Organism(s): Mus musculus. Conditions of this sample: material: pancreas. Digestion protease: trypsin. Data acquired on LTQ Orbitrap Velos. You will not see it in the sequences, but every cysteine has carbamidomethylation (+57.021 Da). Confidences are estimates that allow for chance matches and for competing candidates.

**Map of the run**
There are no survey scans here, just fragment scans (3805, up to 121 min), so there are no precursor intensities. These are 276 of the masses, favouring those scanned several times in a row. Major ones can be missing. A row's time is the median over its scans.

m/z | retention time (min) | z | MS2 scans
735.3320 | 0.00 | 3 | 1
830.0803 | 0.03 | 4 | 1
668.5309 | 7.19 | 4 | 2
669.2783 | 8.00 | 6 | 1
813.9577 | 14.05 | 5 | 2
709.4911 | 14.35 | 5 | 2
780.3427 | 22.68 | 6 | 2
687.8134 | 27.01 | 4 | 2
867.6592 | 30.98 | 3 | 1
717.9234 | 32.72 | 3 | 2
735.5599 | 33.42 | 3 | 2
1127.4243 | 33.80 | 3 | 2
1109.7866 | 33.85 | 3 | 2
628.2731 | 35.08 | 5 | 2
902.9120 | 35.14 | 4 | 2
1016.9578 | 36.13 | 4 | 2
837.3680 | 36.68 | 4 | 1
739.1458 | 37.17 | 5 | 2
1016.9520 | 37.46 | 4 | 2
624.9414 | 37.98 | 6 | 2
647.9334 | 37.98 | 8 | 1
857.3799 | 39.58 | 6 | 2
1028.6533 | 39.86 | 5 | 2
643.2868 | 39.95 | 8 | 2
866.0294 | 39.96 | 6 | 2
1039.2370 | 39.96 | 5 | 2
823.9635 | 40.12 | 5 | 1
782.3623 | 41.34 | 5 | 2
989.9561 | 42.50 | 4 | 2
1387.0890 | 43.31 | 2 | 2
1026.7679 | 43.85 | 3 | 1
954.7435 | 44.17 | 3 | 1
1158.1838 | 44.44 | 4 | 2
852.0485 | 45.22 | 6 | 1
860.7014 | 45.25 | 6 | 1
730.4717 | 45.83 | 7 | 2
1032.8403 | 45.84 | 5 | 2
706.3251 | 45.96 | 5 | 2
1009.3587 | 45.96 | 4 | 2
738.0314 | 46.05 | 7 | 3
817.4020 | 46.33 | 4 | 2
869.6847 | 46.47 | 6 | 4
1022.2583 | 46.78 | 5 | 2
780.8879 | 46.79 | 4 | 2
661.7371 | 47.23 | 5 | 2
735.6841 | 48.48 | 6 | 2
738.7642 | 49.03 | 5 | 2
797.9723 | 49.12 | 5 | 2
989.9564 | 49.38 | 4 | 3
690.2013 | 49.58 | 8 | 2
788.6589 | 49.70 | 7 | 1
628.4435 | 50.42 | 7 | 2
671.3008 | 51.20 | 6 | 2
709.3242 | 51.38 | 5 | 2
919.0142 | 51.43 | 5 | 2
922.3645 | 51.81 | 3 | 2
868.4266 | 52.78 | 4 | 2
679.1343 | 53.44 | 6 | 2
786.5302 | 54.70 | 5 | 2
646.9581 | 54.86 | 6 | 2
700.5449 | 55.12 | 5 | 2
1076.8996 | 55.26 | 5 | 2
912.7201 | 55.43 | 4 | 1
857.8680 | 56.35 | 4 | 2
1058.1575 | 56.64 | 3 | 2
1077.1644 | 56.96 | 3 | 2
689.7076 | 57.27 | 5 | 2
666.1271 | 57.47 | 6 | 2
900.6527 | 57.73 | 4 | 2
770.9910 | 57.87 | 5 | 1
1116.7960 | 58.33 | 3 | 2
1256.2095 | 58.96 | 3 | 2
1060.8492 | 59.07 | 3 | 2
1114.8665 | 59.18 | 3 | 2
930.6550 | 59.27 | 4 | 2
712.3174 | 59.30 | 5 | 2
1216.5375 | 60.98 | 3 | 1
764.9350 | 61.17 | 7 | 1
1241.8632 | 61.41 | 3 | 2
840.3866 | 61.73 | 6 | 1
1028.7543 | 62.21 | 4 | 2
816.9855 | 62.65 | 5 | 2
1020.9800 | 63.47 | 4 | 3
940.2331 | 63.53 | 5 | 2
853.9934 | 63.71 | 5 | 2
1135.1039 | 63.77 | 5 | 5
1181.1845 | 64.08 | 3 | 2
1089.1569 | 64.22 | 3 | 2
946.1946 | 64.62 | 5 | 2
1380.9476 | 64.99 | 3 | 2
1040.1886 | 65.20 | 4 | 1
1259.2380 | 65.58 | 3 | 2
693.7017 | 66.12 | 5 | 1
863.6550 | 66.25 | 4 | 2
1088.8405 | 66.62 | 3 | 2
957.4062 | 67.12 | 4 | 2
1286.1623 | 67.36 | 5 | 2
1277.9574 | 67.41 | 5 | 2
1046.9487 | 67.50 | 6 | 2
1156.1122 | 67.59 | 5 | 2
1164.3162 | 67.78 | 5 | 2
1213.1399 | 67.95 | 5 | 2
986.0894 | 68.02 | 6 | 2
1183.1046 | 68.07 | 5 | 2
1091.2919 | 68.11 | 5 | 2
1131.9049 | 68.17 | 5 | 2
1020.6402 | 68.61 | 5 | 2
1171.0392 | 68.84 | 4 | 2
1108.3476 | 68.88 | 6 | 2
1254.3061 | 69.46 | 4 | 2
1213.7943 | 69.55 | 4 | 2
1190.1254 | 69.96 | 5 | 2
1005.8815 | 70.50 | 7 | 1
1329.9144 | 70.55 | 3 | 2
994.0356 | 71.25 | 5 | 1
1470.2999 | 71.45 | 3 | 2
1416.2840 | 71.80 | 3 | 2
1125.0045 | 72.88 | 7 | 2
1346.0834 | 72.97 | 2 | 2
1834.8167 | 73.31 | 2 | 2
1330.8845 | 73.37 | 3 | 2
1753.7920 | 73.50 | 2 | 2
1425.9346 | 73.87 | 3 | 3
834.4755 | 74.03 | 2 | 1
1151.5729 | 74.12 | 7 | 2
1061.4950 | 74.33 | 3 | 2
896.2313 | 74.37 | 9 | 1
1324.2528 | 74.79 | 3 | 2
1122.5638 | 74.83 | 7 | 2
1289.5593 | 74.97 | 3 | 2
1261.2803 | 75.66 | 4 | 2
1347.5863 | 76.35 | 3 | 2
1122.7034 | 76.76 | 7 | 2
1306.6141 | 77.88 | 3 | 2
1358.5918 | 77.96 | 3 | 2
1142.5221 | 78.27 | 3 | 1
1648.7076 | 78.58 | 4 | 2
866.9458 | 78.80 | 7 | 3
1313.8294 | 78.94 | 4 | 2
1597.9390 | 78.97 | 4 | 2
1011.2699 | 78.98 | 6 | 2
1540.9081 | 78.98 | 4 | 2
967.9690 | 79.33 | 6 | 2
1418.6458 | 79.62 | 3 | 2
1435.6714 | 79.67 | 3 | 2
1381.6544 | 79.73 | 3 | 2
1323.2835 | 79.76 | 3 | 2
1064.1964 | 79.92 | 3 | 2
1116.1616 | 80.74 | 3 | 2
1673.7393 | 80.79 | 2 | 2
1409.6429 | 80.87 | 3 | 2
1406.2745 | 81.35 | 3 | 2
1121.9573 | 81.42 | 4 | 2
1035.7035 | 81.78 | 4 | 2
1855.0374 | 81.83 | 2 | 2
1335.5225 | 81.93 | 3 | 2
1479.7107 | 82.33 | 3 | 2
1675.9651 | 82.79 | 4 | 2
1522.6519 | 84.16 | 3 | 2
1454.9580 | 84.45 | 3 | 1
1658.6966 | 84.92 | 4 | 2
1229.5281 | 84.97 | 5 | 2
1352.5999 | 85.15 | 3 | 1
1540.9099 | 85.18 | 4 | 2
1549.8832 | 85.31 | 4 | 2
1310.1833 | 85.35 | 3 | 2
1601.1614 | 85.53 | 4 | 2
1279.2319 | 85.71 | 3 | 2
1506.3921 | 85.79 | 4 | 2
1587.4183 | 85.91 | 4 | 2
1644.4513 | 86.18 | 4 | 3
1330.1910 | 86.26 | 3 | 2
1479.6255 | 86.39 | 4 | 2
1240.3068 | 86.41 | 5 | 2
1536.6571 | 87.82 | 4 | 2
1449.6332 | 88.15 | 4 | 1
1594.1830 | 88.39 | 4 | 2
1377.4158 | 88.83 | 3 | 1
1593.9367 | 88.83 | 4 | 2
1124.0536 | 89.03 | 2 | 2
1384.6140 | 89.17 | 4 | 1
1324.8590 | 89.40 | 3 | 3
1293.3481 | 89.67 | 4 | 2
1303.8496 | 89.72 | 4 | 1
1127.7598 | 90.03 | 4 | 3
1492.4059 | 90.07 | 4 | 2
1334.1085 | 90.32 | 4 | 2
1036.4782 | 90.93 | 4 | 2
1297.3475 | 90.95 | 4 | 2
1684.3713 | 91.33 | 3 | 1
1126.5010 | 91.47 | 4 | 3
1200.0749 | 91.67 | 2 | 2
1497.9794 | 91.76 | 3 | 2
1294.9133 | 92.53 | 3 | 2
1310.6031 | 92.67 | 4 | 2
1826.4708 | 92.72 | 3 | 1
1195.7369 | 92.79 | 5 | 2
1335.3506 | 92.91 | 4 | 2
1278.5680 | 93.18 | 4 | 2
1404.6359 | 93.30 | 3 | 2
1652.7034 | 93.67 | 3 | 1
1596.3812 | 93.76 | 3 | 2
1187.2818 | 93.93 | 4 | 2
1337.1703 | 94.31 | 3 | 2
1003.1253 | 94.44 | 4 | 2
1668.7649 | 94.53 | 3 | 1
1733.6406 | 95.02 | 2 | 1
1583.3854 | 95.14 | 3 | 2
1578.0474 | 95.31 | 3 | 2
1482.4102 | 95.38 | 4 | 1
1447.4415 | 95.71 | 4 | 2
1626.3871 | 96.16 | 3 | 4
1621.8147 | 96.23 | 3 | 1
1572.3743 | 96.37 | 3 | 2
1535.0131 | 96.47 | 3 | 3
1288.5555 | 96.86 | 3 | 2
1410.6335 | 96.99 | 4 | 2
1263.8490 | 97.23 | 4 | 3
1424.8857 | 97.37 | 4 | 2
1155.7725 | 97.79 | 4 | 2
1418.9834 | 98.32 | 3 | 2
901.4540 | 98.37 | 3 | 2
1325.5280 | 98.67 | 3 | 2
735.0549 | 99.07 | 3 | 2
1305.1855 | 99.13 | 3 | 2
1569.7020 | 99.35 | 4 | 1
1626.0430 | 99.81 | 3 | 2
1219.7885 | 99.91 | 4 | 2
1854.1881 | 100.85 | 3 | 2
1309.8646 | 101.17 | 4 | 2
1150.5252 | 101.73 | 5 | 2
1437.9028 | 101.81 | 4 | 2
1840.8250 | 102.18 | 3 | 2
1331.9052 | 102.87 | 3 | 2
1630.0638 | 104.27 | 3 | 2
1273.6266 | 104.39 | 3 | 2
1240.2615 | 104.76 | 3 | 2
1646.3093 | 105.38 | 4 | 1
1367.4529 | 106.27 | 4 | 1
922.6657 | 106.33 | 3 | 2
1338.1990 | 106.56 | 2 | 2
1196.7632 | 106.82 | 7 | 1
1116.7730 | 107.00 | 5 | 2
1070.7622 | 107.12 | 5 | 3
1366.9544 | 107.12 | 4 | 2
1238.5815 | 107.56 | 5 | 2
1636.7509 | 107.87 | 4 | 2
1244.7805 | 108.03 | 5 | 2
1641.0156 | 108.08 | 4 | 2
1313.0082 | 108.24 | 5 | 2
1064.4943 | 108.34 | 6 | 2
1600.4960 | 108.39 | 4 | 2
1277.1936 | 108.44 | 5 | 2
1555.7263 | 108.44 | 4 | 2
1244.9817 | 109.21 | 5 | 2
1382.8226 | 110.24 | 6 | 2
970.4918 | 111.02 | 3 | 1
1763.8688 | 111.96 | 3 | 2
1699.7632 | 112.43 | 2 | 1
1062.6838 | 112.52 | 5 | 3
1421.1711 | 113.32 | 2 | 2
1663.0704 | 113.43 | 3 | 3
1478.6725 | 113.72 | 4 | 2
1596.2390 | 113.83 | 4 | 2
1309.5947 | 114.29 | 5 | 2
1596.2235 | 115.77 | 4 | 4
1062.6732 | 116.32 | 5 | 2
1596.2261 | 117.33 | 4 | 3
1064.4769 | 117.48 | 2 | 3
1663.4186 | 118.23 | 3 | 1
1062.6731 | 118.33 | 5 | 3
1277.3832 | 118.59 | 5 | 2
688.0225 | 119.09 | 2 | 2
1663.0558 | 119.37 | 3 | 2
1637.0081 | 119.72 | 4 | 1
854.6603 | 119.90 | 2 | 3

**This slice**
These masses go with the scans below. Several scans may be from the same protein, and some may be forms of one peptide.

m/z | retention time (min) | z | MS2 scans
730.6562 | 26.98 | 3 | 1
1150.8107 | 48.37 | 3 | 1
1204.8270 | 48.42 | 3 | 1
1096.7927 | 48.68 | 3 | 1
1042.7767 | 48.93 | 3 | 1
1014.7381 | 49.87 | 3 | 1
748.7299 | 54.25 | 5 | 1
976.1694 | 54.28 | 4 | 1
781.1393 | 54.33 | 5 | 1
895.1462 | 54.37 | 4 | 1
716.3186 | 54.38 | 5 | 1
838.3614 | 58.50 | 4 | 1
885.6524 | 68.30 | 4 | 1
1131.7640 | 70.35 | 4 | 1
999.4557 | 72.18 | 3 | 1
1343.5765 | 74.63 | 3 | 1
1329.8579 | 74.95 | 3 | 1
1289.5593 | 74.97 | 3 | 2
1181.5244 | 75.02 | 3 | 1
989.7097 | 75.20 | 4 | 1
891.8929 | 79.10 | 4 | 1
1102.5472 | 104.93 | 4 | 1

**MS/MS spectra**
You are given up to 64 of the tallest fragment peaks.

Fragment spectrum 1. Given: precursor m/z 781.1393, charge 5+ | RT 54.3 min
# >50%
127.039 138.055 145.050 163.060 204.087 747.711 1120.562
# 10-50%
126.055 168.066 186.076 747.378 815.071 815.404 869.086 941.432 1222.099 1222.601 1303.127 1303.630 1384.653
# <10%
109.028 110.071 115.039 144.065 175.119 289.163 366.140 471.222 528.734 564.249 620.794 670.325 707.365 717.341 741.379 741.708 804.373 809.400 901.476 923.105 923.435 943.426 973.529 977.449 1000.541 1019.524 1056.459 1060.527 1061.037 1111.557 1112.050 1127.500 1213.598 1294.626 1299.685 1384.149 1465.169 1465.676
Peak annotations:
175.119 y1 +R
289.163 y2 +N
717.341 y6
804.373 y7 +S
941.432 y8 +H
471.222 y8++
1056.459 y9 +D
528.734 y9++
1127.500 y10 +A
564.249 y10++
620.794 y11++ +L
670.325 y12++ +V
923.435 y8-H2O
138.055 ox HexNAc fragment
144.065 ox HexNAc fragment
168.066 ox HexNAc-2H2O
186.076 ox HexNAc-H2O
204.087 ox HexNAc
366.140 ox HexHexNAc
747.378 Y1+++
815.071 Y2+++
869.086 Y3+++
923.105 Y4+++
1120.562 Y1++
1222.099 Y2++
1303.127 Y3++
1384.149 Y4++
1465.169 Y5++
110.071 Imm-H
747.711 Y1+++ 13C
815.404 Y2+++ 13C
1222.601 Y2++ 13C
1303.630 Y3++ 13C
1384.653 Y4++ 13C
1465.676 Y5++ 13C
Best match: ARN(HexNAc2Hex9)ISGVVLADHSGSFHNR
Confidence: 0.90
Source protein: Nicastrin (Ncstn, P57716)

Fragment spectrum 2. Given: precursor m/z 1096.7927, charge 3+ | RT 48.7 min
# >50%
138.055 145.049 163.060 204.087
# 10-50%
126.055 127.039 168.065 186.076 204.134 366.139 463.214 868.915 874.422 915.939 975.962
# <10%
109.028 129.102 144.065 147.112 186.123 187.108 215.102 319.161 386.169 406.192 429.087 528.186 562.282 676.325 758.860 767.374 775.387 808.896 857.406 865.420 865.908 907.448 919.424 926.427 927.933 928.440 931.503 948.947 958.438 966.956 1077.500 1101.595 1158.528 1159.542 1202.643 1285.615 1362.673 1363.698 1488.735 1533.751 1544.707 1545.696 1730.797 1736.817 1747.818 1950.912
Peak annotations:
147.112 y1 +K
204.134 y2 +G
319.161 y3 +D
406.192 y4 +S
463.214 y5 +G
562.282 y6 +V
676.325 y7 +N
775.387 y8 +V
931.503 y9 +R
1101.595 y11 +GL
1202.643 y12 +T
1362.673 y13 +C
1533.751 y15 +GN
767.374 y15++
215.102 b2 +VD
386.169 b4 +GN
1544.707 b15
129.102 y1-H2O
186.123 y2-H2O
758.860 y15-NH3++
187.108 a2
138.055 ox HexNAc fragment
144.065 ox HexNAc fragment
168.065 ox HexNAc-2H2O
186.076 ox HexNAc-H2O
204.087 ox HexNAc
366.139 ox HexHexNAc
528.186 ox Hex2HexNAc
874.422 Y0++
975.962 Y1++
1077.500 Y2++
1158.528 Y3++
1950.912 Y1
Best match: VDGN(HexNAc2Hex7)CTGLRVNVGSDGK
Confidence: 0.90
Source protein: Pancreatic alpha-amylase 2a5 (Amy2a5, P00688)

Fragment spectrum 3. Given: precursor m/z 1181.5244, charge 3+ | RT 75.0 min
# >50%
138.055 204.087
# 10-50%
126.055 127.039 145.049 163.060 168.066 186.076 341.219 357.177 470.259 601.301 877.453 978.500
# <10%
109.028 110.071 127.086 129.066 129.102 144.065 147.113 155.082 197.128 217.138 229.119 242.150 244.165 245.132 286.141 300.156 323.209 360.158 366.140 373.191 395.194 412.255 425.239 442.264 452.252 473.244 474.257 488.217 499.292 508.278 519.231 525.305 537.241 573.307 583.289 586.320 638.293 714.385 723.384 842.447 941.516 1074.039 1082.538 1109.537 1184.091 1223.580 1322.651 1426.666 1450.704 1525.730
Peak annotations:
147.113 y1 +K
244.165 y2 +P
341.219 y3 +P
412.255 y4 +A
499.292 y5 +S
586.320 y6 +S
723.384 y7 +H
877.453 y9 +PG
978.500 y10 +T
1109.537 y11 +M
1223.580 y12 +N
1322.651 y13 +V
1450.704 y14 +Q
129.066 b2 +GA
242.150 b3 +L
357.177 b4 +D
470.259 b5 +L
601.301 b6 +M
714.385 b7 +L
842.447 b8 +Q
941.516 b9 +V
129.102 y1-H2O
323.209 y3-H2O
452.252 b5-H2O
583.289 b6-H2O
442.264 a5
573.307 a6
138.055 ox HexNAc fragment
144.065 ox HexNAc fragment
168.066 ox HexNAc-2H2O
186.076 ox HexNAc-H2O
204.087 ox HexNAc
366.140 ox HexHexNAc
1082.538 Y0++
1184.091 Y1++
127.086 internal-PG-CO
155.082 internal-PG
217.138 internal-LM-CO
229.119 internal-LD
245.132 internal-LM
300.156 internal-ALD
360.158 internal-DLM
373.191 internal-MLQ
473.244 internal-LDLM
537.241 internal-PGHSSA
110.071 Imm-H
Best match: GALDLMLQVN(HexNAc2Hex6)MTPGHSSAPPK
Confidence: 0.90
Source protein: N-fatty-acyl-amino acid synthase/hydrolase PM20D1 (Pm20d1, Q8C165)

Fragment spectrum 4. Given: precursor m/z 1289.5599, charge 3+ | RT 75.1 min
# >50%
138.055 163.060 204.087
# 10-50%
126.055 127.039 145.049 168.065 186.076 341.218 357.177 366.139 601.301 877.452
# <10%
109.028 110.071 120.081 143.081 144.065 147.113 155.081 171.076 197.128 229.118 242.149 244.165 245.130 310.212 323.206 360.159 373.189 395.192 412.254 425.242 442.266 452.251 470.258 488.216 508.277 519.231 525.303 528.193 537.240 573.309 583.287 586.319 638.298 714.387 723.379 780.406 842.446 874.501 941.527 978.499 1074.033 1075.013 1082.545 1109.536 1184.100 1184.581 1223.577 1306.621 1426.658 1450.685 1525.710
Peak annotations:
147.113 y1 +K
244.165 y2 +P
341.218 y3 +P
412.254 y4 +A
586.319 y6 +SS
723.379 y7 +H
780.406 y8 +G
877.452 y9 +P
978.499 y10 +T
1109.536 y11 +M
1223.577 y12 +N
242.149 b3 +GAL
357.177 b4 +D
470.258 b5 +L
601.301 b6 +M
714.387 b7 +L
842.446 b8 +Q
323.206 y3-H2O
452.251 b5-H2O
583.287 b6-H2O
442.266 a5
573.309 a6
138.055 ox HexNAc fragment
144.065 ox HexNAc fragment
168.065 ox HexNAc-2H2O
186.076 ox HexNAc-H2O
204.087 ox HexNAc
366.139 ox HexHexNAc
528.193 ox Hex2HexNAc
1082.545 Y0++
1184.100 Y1++
155.081 internal-PG
229.118 internal-LD
245.130 internal-LM
360.159 internal-DLM
373.189 internal-MLQ
537.240 internal-PGHSSA
110.071 Imm-H
Best match: GALDLMLQVN(HexNAc2Hex8)MTPGHSSAPPK
Confidence: 0.90
Source protein: N-fatty-acyl-amino acid synthase/hydrolase PM20D1 (Pm20d1, Q8C165)

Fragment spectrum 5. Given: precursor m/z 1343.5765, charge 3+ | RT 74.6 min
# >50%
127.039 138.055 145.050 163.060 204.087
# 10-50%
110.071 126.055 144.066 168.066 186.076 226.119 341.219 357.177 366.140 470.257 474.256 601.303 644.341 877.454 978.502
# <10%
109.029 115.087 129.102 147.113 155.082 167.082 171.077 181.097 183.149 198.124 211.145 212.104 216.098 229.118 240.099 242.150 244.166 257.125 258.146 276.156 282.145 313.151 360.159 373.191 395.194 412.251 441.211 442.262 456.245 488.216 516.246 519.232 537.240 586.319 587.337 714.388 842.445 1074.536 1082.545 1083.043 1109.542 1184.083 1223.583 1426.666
Peak annotations:
147.113 y1 +K
244.166 y2 +P
341.219 y3 +P
586.319 y6 +SSA
877.454 y9 +PGH
978.502 y10 +T
1109.542 y11 +M
1223.583 y12 +N
242.150 b3 +GAL
357.177 b4 +D
470.257 b5 +L
601.303 b6 +M
714.388 b7 +L
842.445 b8 +Q
129.102 y1-H2O
138.055 ox HexNAc fragment
144.066 ox HexNAc fragment
168.066 ox HexNAc-2H2O
186.076 ox HexNAc-H2O
204.087 ox HexNAc
366.140 ox HexHexNAc
1082.545 Y0++
1184.083 Y1++
155.082 internal-PG
229.118 internal-LD
360.159 internal-DLM
373.191 internal-MLQ
537.240 internal-PGHSSA
110.071 Imm-H
1083.043 Y0++ 13C
Best match: GALDLMLQVN(HexNAc2Hex9)MTPGHSSAPPK
Confidence: 0.90
Source protein: N-fatty-acyl-amino acid synthase/hydrolase PM20D1 (Pm20d1, Q8C165)

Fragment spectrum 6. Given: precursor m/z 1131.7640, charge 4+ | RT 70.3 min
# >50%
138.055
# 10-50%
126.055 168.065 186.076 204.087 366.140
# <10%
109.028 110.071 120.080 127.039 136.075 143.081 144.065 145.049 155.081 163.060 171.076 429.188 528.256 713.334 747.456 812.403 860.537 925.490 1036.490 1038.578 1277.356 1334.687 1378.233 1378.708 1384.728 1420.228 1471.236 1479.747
Peak annotations: nothing assigned
Best match: no reliable match

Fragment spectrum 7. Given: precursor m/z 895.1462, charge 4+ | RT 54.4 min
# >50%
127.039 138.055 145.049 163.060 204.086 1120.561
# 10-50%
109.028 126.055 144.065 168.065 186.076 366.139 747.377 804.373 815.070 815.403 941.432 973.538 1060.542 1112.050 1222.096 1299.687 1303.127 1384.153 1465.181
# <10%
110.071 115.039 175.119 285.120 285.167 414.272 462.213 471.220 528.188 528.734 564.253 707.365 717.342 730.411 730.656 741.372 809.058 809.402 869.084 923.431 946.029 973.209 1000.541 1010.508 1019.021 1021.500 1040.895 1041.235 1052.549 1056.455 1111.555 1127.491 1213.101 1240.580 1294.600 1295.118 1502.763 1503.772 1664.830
Peak annotations:
175.119 y1 +R
717.342 y6
804.373 y7 +S
941.432 y8 +H
471.220 y8++
1056.455 y9 +D
528.734 y9++
1127.491 y10 +A
564.253 y10++
1240.580 y11 +L
462.213 y8-H2O++
138.055 ox HexNAc fragment
144.065 ox HexNAc fragment
168.065 ox HexNAc-2H2O
186.076 ox HexNAc-H2O
204.086 ox HexNAc
366.139 ox HexHexNAc
528.188 ox Hex2HexNAc
747.377 Y1+++
815.070 Y2+++
869.084 Y3+++
1019.021 Y0++
1120.561 Y1++
1222.096 Y2++
1303.127 Y3++
1384.153 Y4++
1465.181 Y5++
110.071 Imm-H
815.403 Y2+++ 13C
Best match: ARN(HexNAc2Hex7)ISGVVLADHSGSFHNR
Confidence: 0.90
Source protein: Nicastrin (Ncstn, P57716)

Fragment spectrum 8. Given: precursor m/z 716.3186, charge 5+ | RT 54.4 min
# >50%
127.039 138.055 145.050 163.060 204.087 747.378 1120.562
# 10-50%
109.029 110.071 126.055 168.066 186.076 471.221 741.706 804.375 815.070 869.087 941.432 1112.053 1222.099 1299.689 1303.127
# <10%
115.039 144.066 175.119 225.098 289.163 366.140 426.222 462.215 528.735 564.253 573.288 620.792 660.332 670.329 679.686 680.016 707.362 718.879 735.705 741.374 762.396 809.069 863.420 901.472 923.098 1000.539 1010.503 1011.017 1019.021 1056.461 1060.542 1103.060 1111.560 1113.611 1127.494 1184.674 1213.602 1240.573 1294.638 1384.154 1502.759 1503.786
Peak annotations:
175.119 y1 +R
289.163 y2 +N
426.222 y3 +H
573.288 y4 +F
804.375 y7 +SGS
941.432 y8 +H
471.221 y8++
1056.461 y9 +D
528.735 y9++
1127.494 y10 +A
564.253 y10++
1240.573 y11 +L
620.792 y11++
670.329 y12++ +V
462.215 y8-H2O++
138.055 ox HexNAc fragment
144.066 ox HexNAc fragment
168.066 ox HexNAc-2H2O
186.076 ox HexNAc-H2O
204.087 ox HexNAc
366.140 ox HexHexNAc
679.686 Y0+++
747.378 Y1+++
815.070 Y2+++
869.087 Y3+++
923.098 Y4+++
1019.021 Y0++
1120.562 Y1++
1222.099 Y2++
1303.127 Y3++
1384.154 Y4++
225.098 internal-HS
110.071 Imm-H
680.016 Y0+++ 13C
Best match: ARN(HexNAc2Hex7)ISGVVLADHSGSFHNR
Confidence: 0.90
Source protein: Nicastrin (Ncstn, P57716)

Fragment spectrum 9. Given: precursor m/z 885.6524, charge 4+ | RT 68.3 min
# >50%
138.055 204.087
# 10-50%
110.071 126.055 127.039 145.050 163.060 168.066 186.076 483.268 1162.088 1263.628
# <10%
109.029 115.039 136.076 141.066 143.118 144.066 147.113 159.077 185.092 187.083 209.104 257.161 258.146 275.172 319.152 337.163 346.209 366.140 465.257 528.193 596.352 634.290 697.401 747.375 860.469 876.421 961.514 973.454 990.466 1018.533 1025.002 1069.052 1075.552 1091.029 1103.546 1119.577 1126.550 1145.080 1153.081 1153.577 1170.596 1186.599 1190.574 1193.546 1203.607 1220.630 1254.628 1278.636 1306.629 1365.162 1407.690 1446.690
Peak annotations:
147.113 y1 +K
275.172 y2 +Q
346.209 y3 +A
483.268 y4 +H
596.352 y5 +I
697.401 y6 +T
860.469 y7 +Y
961.514 y8 +T
1018.533 y9 +G
1119.577 y10 +T
1220.630 y11 +T
1069.052 y19++
634.290 b6
747.375 b7 +L
876.421 b8 +E
990.466 b9 +N
1103.546 b10 +I
1025.002 b19++
257.161 y2-H2O
258.146 y2-NH3
465.257 y4-H2O
1203.607 y11-NH3
1186.599 b11-H2O
1446.690 b14-NH3
159.077 a2
1075.552 a10
138.055 ox HexNAc fragment
144.066 ox HexNAc fragment
168.066 ox HexNAc-2H2O
186.076 ox HexNAc-H2O
204.087 ox HexNAc
366.140 ox HexHexNAc
528.193 ox Hex2HexNAc
1162.088 Y0++
1263.628 Y1++
1365.162 Y2++
209.104 internal-HA
337.163 internal-HAQ
110.071 Imm-H
136.076 Imm-Y
Best match: ADGSFRLEN(HexNAc2Hex5)ITTGTYTIHAQK
Confidence: 0.90
Source protein: BOS complex subunit NOMO1 (Nomo1, Q6GQT9)

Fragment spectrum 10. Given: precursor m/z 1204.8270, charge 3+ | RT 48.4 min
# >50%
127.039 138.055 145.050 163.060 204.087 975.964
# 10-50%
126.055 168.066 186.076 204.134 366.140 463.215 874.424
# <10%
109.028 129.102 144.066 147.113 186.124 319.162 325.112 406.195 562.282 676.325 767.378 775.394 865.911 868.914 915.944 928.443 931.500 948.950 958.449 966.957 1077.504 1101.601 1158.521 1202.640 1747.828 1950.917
Peak annotations:
147.113 y1 +K
204.134 y2 +G
319.162 y3 +D
406.195 y4 +S
463.215 y5 +G
562.282 y6 +V
676.325 y7 +N
775.394 y8 +V
931.500 y9 +R
1101.601 y11 +GL
1202.640 y12 +T
767.378 y15++ +GNC
129.102 y1-H2O
186.124 y2-H2O
138.055 ox HexNAc fragment
144.066 ox HexNAc fragment
168.066 ox HexNAc-2H2O
186.076 ox HexNAc-H2O
204.087 ox HexNAc
366.140 ox HexHexNAc
874.424 Y0++
975.964 Y1++
1077.504 Y2++
1158.521 Y3++
1747.828 Y0
1950.917 Y1
Best match: VDGN(HexNAc2Hex9)CTGLRVNVGSDGK
Confidence: 0.90
Source protein: Pancreatic alpha-amylase 2a5 (Amy2a5, P00688)

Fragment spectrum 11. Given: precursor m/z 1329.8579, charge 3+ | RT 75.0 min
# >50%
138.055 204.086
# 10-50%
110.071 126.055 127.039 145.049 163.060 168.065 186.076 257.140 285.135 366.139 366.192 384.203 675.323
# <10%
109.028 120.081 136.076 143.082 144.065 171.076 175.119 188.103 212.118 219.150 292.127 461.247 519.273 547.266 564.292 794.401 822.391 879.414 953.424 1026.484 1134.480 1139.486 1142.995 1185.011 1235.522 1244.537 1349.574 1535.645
Peak annotations:
175.119 y1 +R
461.247 y4 +GTQ
285.135 b2 +HF
384.203 b3 +V
547.266 b4 +Y
675.323 b5 +Q
822.391 b6 +F
953.424 b7 +M
1139.486 b9 +GE
366.192 b3-H2O
257.140 a2
519.273 a4
794.401 a6
138.055 ox HexNAc fragment
144.065 ox HexNAc fragment
168.065 ox HexNAc-2H2O
186.076 ox HexNAc-H2O
204.086 ox HexNAc
366.139 ox HexHexNAc
1142.995 Y0++
1244.537 Y1++
292.127 internal-YQ
110.071 Imm-H
120.081 Imm-F
136.076 Imm-Y
Best match: HFVYQFMGECYFTN(HexNAc2Hex8)GTQR
Confidence: 0.90
Source protein: H-2 class II histocompatibility antigen, A beta chain (H2-Ab1, P14483)

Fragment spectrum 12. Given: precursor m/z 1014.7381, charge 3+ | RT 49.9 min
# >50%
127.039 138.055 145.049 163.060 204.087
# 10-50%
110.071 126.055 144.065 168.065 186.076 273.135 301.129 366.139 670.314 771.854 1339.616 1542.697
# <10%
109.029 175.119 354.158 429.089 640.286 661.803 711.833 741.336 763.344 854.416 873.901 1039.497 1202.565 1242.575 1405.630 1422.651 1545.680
Peak annotations:
175.119 y1 +R
640.286 y5
741.336 y6 +T
854.416 y7 +I
1039.497 y9 +AN
1202.565 y10 +Y
301.129 b2 +HY
354.158 b3-H2O
273.135 a2
138.055 ox HexNAc fragment
144.065 ox HexNAc fragment
168.065 ox HexNAc-2H2O
186.076 ox HexNAc-H2O
204.087 ox HexNAc
366.139 ox HexHexNAc
670.314 Y0++
771.854 Y1++
1339.616 Y0
1542.697 Y1
110.071 Imm-H
Best match: HYAN(HexNAc2Hex8)ITNGMYR
Confidence: 0.90
Source protein: N-fatty-acyl-amino acid synthase/hydrolase PM20D1 (Pm20d1, Q8C165)

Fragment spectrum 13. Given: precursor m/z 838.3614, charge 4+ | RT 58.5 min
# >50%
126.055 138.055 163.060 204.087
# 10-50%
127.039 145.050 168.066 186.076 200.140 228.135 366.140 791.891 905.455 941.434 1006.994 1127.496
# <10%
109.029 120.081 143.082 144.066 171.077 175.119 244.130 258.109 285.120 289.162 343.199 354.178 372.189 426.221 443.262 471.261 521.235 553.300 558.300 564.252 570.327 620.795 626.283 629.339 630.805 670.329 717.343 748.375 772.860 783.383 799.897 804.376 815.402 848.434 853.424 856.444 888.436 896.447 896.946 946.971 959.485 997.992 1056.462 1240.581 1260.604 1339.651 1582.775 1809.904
Peak annotations:
175.119 y1 +R
289.162 y2 +N
426.221 y3 +H
717.343 y6 +GSF
804.376 y7 +S
941.434 y8 +H
1056.462 y9 +D
1127.496 y10 +A
564.252 y10++
1240.581 y11 +L
620.795 y11++
1339.651 y12 +V
670.329 y12++
748.375 y14++ +GV
1582.775 y15 +S
791.891 y15++
848.434 y16++ +I
228.135 b2 +NI
372.189 b4 +SG
471.261 b5 +V
570.327 b6 +V
783.383 y15-NH3++
354.178 b4-H2O
553.300 b6-NH3
200.140 a2
443.262 a5
138.055 ox HexNAc fragment
144.066 ox HexNAc fragment
168.066 ox HexNAc-2H2O
186.076 ox HexNAc-H2O
204.087 ox HexNAc
366.140 ox HexHexNAc
905.455 Y0++
1006.994 Y1++
1809.904 Y0
244.130 internal-SGV
343.199 internal-SGVV
120.081 Imm-F
Best match: N(HexNAc2Hex7)ISGVVLADHSGSFHNR
Confidence: 0.90
Source protein: Nicastrin (Ncstn, P57716)

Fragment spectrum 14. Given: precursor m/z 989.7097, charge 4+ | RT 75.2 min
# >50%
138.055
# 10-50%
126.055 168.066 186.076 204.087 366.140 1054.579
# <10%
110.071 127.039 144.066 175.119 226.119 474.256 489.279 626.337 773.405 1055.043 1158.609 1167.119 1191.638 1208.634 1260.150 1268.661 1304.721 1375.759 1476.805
Peak annotations:
175.119 y1 +R
489.279 y4 +NLS
626.337 y5 +H
773.405 y6 +F
1054.579 y9 +PAL
1191.638 y10 +H
1304.721 y11 +L
1375.759 y12 +A
1476.805 y13 +T
138.055 ox HexNAc fragment
144.066 ox HexNAc fragment
168.066 ox HexNAc-2H2O
186.076 ox HexNAc-H2O
204.087 ox HexNAc
366.140 ox HexHexNAc
1167.119 Y0++
1268.661 Y1++
110.071 Imm-H
Best match: LSLDSNNLTALHPALFHNLSR with an N-glycan of composition HexNAc4Hex5 (+1622.582 Da) (unlocalised)
Confidence: 0.90
Source protein: Carboxypeptidase N subunit 2 (Cpn2, Q9DBB9)

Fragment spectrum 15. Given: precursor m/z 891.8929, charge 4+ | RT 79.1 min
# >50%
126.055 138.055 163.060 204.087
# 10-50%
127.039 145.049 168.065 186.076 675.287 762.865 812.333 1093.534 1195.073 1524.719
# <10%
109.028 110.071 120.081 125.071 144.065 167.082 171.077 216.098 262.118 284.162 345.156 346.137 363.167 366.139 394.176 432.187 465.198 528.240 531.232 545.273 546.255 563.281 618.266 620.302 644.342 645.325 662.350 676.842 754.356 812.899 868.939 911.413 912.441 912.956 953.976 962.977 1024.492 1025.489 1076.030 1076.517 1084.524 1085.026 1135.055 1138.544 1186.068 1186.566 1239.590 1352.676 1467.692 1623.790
Peak annotations:
394.176 y3 +CSK
531.232 y4 +H
618.266 y5 +S
675.287 y6 +G
911.413 y8 +VH
1024.492 y9 +L
1138.544 y10 +N
1239.590 y11 +T
620.302 y11++
1352.676 y12 +L
676.842 y12++
1467.692 y13 +D
1524.719 y14 +G
762.865 y14++
1623.790 y15 +V
868.939 y16++ +L
962.977 y18++ +TS
262.118 b2 +FN
363.167 b3 +T
563.281 b5 +SL
662.350 b6 +V
754.356 y14-NH3++
953.976 y18-H2O++
345.156 b3-H2O
346.137 b3-NH3
432.187 b4-H2O
545.273 b5-H2O
546.255 b5-NH3
644.342 b6-H2O
645.325 b6-NH3
138.055 ox HexNAc fragment
144.065 ox HexNAc fragment
168.065 ox HexNAc-2H2O
186.076 ox HexNAc-H2O
204.087 ox HexNAc
366.139 ox HexHexNAc
1093.534 Y0++
1195.073 Y1++
216.098 internal-NT
110.071 Imm-H
120.081 Imm-F
Best match: FN(HexNAc2Hex6)TSLVGDLTNLVHGSHCSK
Confidence: 0.90
Source protein: VWFA and cache domain-containing protein 1 (Cachd1, Q6PDJ1)

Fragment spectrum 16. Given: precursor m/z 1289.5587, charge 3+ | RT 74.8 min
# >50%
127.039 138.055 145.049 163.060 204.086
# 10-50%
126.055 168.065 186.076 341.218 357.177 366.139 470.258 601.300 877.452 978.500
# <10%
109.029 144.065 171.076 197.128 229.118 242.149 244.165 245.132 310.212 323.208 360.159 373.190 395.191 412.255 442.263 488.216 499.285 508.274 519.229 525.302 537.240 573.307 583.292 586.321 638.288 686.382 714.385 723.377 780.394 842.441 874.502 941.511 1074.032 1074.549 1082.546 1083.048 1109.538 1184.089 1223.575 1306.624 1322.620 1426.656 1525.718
Peak annotations:
244.165 y2 +PK
341.218 y3 +P
412.255 y4 +A
499.285 y5 +S
586.321 y6 +S
723.377 y7 +H
780.394 y8 +G
877.452 y9 +P
978.500 y10 +T
1109.538 y11 +M
1223.575 y12 +N
242.149 b3 +GAL
357.177 b4 +D
470.258 b5 +L
601.300 b6 +M
714.385 b7 +L
842.441 b8 +Q
941.511 b9 +V
323.208 y3-H2O
583.292 b6-H2O
442.263 a5
573.307 a6
138.055 ox HexNAc fragment
144.065 ox HexNAc fragment
168.065 ox HexNAc-2H2O
186.076 ox HexNAc-H2O
204.086 ox HexNAc
366.139 ox HexHexNAc
1082.546 Y0++
1184.089 Y1++
229.118 internal-LD
245.132 internal-LM
360.159 internal-DLM
373.190 internal-MLQ
537.240 internal-PGHSSA
1083.048 Y0++ 13C
Best match: GALDLMLQVN(HexNAc2Hex8)MTPGHSSAPPK
Confidence: 0.90
Source protein: N-fatty-acyl-amino acid synthase/hydrolase PM20D1 (Pm20d1, Q8C165)

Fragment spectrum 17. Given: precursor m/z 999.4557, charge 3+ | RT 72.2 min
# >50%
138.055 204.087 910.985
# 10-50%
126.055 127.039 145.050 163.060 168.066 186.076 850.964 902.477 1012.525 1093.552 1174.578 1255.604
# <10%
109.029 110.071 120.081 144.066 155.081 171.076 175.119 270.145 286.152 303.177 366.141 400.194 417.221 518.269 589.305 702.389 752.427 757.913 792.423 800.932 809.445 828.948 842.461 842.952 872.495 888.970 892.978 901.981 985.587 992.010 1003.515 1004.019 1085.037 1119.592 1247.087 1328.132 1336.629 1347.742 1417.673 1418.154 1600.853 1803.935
Peak annotations:
175.119 y1 +R
303.177 y2 +Q
417.221 y3 +N
518.269 y4 +T
589.305 y5 +A
702.389 y6 +L
872.495 y8 +GL
985.587 y9 +L
1347.742 y12 +TNF
752.427 y13++ +R
286.152 y2-NH3
400.194 y3-NH3
138.055 ox HexNAc fragment
144.066 ox HexNAc fragment
168.066 ox HexNAc-2H2O
186.076 ox HexNAc-H2O
204.087 ox HexNAc
366.141 ox HexHexNAc
809.445 Y0++
910.985 Y1++
1012.525 Y2++
1093.552 Y3++
1174.578 Y4++
1255.604 Y5++
120.081 Imm-F
Best match: N(HexNAc2Hex6)RTNFLGLLATNQR
Confidence: 0.90
Source protein: Eosinophil peroxidase (Epx, P49290)

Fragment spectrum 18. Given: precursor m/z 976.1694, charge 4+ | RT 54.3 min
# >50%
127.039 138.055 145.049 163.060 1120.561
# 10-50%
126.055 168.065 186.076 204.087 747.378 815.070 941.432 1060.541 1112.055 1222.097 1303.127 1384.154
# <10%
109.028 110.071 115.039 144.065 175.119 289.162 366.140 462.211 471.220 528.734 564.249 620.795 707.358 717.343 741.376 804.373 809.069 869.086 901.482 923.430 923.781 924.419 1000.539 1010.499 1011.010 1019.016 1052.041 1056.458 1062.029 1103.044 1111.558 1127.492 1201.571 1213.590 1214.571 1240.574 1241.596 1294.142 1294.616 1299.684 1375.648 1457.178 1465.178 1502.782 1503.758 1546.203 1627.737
Peak annotations:
175.119 y1 +R
289.162 y2 +N
717.343 y6
804.373 y7 +S
941.432 y8 +H
471.220 y8++
1056.458 y9 +D
528.734 y9++
1127.492 y10 +A
564.249 y10++
1240.574 y11 +L
620.795 y11++
923.430 y8-H2O
462.211 y8-H2O++
138.055 ox HexNAc fragment
144.065 ox HexNAc fragment
168.065 ox HexNAc-2H2O
186.076 ox HexNAc-H2O
204.087 ox HexNAc
366.140 ox HexHexNAc
747.378 Y1+++
815.070 Y2+++
869.086 Y3+++
1019.016 Y0++
1120.561 Y1++
1222.097 Y2++
1303.127 Y3++
1384.154 Y4++
1465.178 Y5++
110.071 Imm-H
Best match: ARN(HexNAc2Hex9)ISGVVLADHSGSFHNR
Confidence: 0.90
Source protein: Nicastrin (Ncstn, P57716)

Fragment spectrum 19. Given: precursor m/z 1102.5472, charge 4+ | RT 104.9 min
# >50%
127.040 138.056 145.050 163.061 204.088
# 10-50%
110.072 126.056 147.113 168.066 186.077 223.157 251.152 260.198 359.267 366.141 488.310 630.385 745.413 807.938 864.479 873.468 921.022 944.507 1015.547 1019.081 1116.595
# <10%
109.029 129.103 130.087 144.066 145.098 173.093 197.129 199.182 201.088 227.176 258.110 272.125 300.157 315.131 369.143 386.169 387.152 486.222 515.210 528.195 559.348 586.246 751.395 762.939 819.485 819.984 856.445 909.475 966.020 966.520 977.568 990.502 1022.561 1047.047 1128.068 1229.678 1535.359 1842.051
Peak annotations: nothing assigned
Best match: no confident match

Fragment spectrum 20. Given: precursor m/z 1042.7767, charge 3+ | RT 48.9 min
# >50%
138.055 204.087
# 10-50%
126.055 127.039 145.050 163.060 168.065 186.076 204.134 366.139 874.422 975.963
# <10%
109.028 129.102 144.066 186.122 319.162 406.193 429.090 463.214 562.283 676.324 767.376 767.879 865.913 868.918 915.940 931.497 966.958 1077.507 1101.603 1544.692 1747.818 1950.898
Peak annotations:
204.134 y2 +GK
319.162 y3 +D
406.193 y4 +S
463.214 y5 +G
562.283 y6 +V
676.324 y7 +N
931.497 y9 +RV
1101.603 y11 +GL
767.376 y15++
129.102 y1-H2O
186.122 y2-H2O
138.055 ox HexNAc fragment
144.066 ox HexNAc fragment
168.065 ox HexNAc-2H2O
186.076 ox HexNAc-H2O
204.087 ox HexNAc
366.139 ox HexHexNAc
874.422 Y0++
975.963 Y1++
1077.507 Y2++
1950.898 Y1
767.879 y15++ 13C
Best match: VDGN(HexNAc2Hex6)CTGLRVNVGSDGK
Confidence: 0.90
Source protein: Pancreatic alpha-amylase 2a5 (Amy2a5, P00688)

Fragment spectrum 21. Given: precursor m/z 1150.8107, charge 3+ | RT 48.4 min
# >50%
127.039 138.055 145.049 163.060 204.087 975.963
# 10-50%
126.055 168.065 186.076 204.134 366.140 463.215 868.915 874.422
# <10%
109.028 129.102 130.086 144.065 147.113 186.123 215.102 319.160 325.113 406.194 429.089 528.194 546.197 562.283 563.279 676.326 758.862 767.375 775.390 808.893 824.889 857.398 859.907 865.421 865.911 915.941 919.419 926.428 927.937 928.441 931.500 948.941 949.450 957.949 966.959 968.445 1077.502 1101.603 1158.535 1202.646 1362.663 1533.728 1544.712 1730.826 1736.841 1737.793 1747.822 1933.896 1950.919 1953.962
Peak annotations:
147.113 y1 +K
204.134 y2 +G
319.160 y3 +D
406.194 y4 +S
463.215 y5 +G
562.283 y6 +V
676.326 y7 +N
775.390 y8 +V
931.500 y9 +R
1101.603 y11 +GL
1202.646 y12 +T
1362.663 y13 +C
1533.728 y15 +GN
767.375 y15++
824.889 y16++ +D
215.102 b2 +VD
546.197 b5 +GNC
1544.712 b15
129.102 y1-H2O
130.086 y1-NH3
186.123 y2-H2O
758.862 y15-NH3++
138.055 ox HexNAc fragment
144.065 ox HexNAc fragment
168.065 ox HexNAc-2H2O
186.076 ox HexNAc-H2O
204.087 ox HexNAc
366.140 ox HexHexNAc
528.194 ox Hex2HexNAc
874.422 Y0++
975.963 Y1++
1077.502 Y2++
1158.535 Y3++
1747.822 Y0
1950.919 Y1
Best match: VDGN(HexNAc2Hex8)CTGLRVNVGSDGK
Confidence: 0.90
Source protein: Pancreatic alpha-amylase 2a5 (Amy2a5, P00688)

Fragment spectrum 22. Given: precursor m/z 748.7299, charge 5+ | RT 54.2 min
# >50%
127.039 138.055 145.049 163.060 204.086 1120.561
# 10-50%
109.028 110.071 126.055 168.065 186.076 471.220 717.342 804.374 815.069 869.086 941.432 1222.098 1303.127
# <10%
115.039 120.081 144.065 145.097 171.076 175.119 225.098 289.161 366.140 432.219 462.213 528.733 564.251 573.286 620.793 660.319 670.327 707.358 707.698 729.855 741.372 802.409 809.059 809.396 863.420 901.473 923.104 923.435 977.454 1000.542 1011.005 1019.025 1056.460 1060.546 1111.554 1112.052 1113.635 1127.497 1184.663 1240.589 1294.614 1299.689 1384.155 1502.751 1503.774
Peak annotations:
175.119 y1 +R
289.161 y2 +N
573.286 y4 +FH
660.319 y5 +S
717.342 y6 +G
804.374 y7 +S
941.432 y8 +H
471.220 y8++
1056.460 y9 +D
528.733 y9++
1127.497 y10 +A
564.251 y10++
1240.589 y11 +L
620.793 y11++
670.327 y12++ +V
462.213 y8-H2O++
138.055 ox HexNAc fragment
144.065 ox HexNAc fragment
168.065 ox HexNAc-2H2O
186.076 ox HexNAc-H2O
204.086 ox HexNAc
366.140 ox HexHexNAc
815.069 Y2+++
869.086 Y3+++
923.104 Y4+++
1019.025 Y0++
1120.561 Y1++
1222.098 Y2++
1303.127 Y3++
1384.155 Y4++
225.098 internal-HS
110.071 Imm-H
120.081 Imm-F
923.435 Y4+++ 13C
Best match: ARN(HexNAc2Hex8)ISGVVLADHSGSFHNR
Confidence: 0.90
Source protein: Nicastrin (Ncstn, P57716)

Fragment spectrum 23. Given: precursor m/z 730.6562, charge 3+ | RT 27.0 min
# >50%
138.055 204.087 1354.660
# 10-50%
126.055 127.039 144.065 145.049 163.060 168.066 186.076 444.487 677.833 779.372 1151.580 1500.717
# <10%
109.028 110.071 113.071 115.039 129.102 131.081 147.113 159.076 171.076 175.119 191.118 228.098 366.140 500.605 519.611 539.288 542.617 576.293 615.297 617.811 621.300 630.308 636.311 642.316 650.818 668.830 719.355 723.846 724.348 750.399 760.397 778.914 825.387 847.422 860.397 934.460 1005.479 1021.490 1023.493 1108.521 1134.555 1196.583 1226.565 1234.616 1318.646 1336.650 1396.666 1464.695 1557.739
Peak annotations:
147.113 y1 +K
159.076 b2 +AS
636.311 b6
1005.479 b10
129.102 y1-H2O
228.098 b3-H2O
131.081 a2
138.055 ox HexNAc fragment
144.065 ox HexNAc fragment
168.066 ox HexNAc-2H2O
186.076 ox HexNAc-H2O
204.087 ox HexNAc
366.140 ox HexHexNAc
576.293 Y0++
677.833 Y1++
779.372 Y2++
860.397 Y3++
1151.580 Y0
1354.660 Y1
1500.717 Y1+Fuc
1557.739 Y2
Best match: ASSSFRPN(HexNAc2Hex3Fuc1)GTK
Confidence: 0.90
Source protein: Napsin-A (Napsa, O09043)

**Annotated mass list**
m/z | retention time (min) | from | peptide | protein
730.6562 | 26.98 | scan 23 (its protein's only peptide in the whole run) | ASSSFRPN(HexNAc2Hex3Fuc1)GTK | Napsa (rests on one peptide)
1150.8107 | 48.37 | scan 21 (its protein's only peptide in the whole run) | VDGN(HexNAc2Hex8)CTGLRVNVGSDGK | Amy2a5 (rests on one peptide)
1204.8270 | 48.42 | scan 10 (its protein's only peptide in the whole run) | VDGN(HexNAc2Hex9)CTGLRVNVGSDGK | Amy2a5 (rests on one peptide)
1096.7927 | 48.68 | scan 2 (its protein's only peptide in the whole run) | VDGN(HexNAc2Hex7)CTGLRVNVGSDGK | Amy2a5 (rests on one peptide)
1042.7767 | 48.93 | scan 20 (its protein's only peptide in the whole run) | VDGN(HexNAc2Hex6)CTGLRVNVGSDGK | Amy2a5 (rests on one peptide)
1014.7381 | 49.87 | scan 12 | HYAN(HexNAc2Hex8)ITNGMYR | Pm20d1
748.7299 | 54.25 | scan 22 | ARN(HexNAc2Hex8)ISGVVLADHSGSFHNR | Ncstn
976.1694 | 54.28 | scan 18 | ARN(HexNAc2Hex9)ISGVVLADHSGSFHNR | Ncstn
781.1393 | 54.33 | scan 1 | ARN(HexNAc2Hex9)ISGVVLADHSGSFHNR | Ncstn
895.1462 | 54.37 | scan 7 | ARN(HexNAc2Hex7)ISGVVLADHSGSFHNR | Ncstn
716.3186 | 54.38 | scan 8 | ARN(HexNAc2Hex7)ISGVVLADHSGSFHNR | Ncstn
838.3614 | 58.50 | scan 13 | N(HexNAc2Hex7)ISGVVLADHSGSFHNR | Ncstn
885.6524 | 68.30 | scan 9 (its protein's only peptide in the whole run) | ADGSFRLEN(HexNAc2Hex5)ITTGTYTIHAQK | Nomo1 (rests on one peptide)
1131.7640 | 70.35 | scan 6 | no label | -
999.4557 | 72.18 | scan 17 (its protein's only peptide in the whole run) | N(HexNAc2Hex6)RTNFLGLLATNQR | Epx (rests on one peptide)
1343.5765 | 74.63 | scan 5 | GALDLMLQVN(HexNAc2Hex9)MTPGHSSAPPK | Pm20d1
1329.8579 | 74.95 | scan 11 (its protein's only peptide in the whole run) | HFVYQFMGECYFTN(HexNAc2Hex8)GTQR | H2-Ab1 (rests on one peptide)
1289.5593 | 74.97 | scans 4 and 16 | GALDLMLQVN(HexNAc2Hex8)MTPGHSSAPPK | Pm20d1
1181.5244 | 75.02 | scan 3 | GALDLMLQVN(HexNAc2Hex6)MTPGHSSAPPK | Pm20d1
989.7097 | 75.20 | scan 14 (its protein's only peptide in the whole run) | LSLDSNNLTALHPALFHNLSR + an N-glycan of composition HexNAc4Hex5 (+1622.582 Da) (site open) | Cpn2 (rests on one peptide)
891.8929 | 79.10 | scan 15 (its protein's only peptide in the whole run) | FN(HexNAc2Hex6)TSLVGDLTNLVHGSHCSK | Cachd1 (rests on one peptide)
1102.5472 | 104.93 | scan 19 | no label | -

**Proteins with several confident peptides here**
- Scans 1, 7, 8, 13, 18 and 22: 2 peptides of Nicastrin (Ncstn, P57716). These scans cover residues 432-450 of its 708 residues.
- Scans 3, 4, 5, 12 and 16: 2 peptides of N-fatty-acyl-amino acid synthase/hydrolase PM20D1 (Pm20d1, Q8C165). These scans cover residues 244-264 and 440-450 of its 503 residues.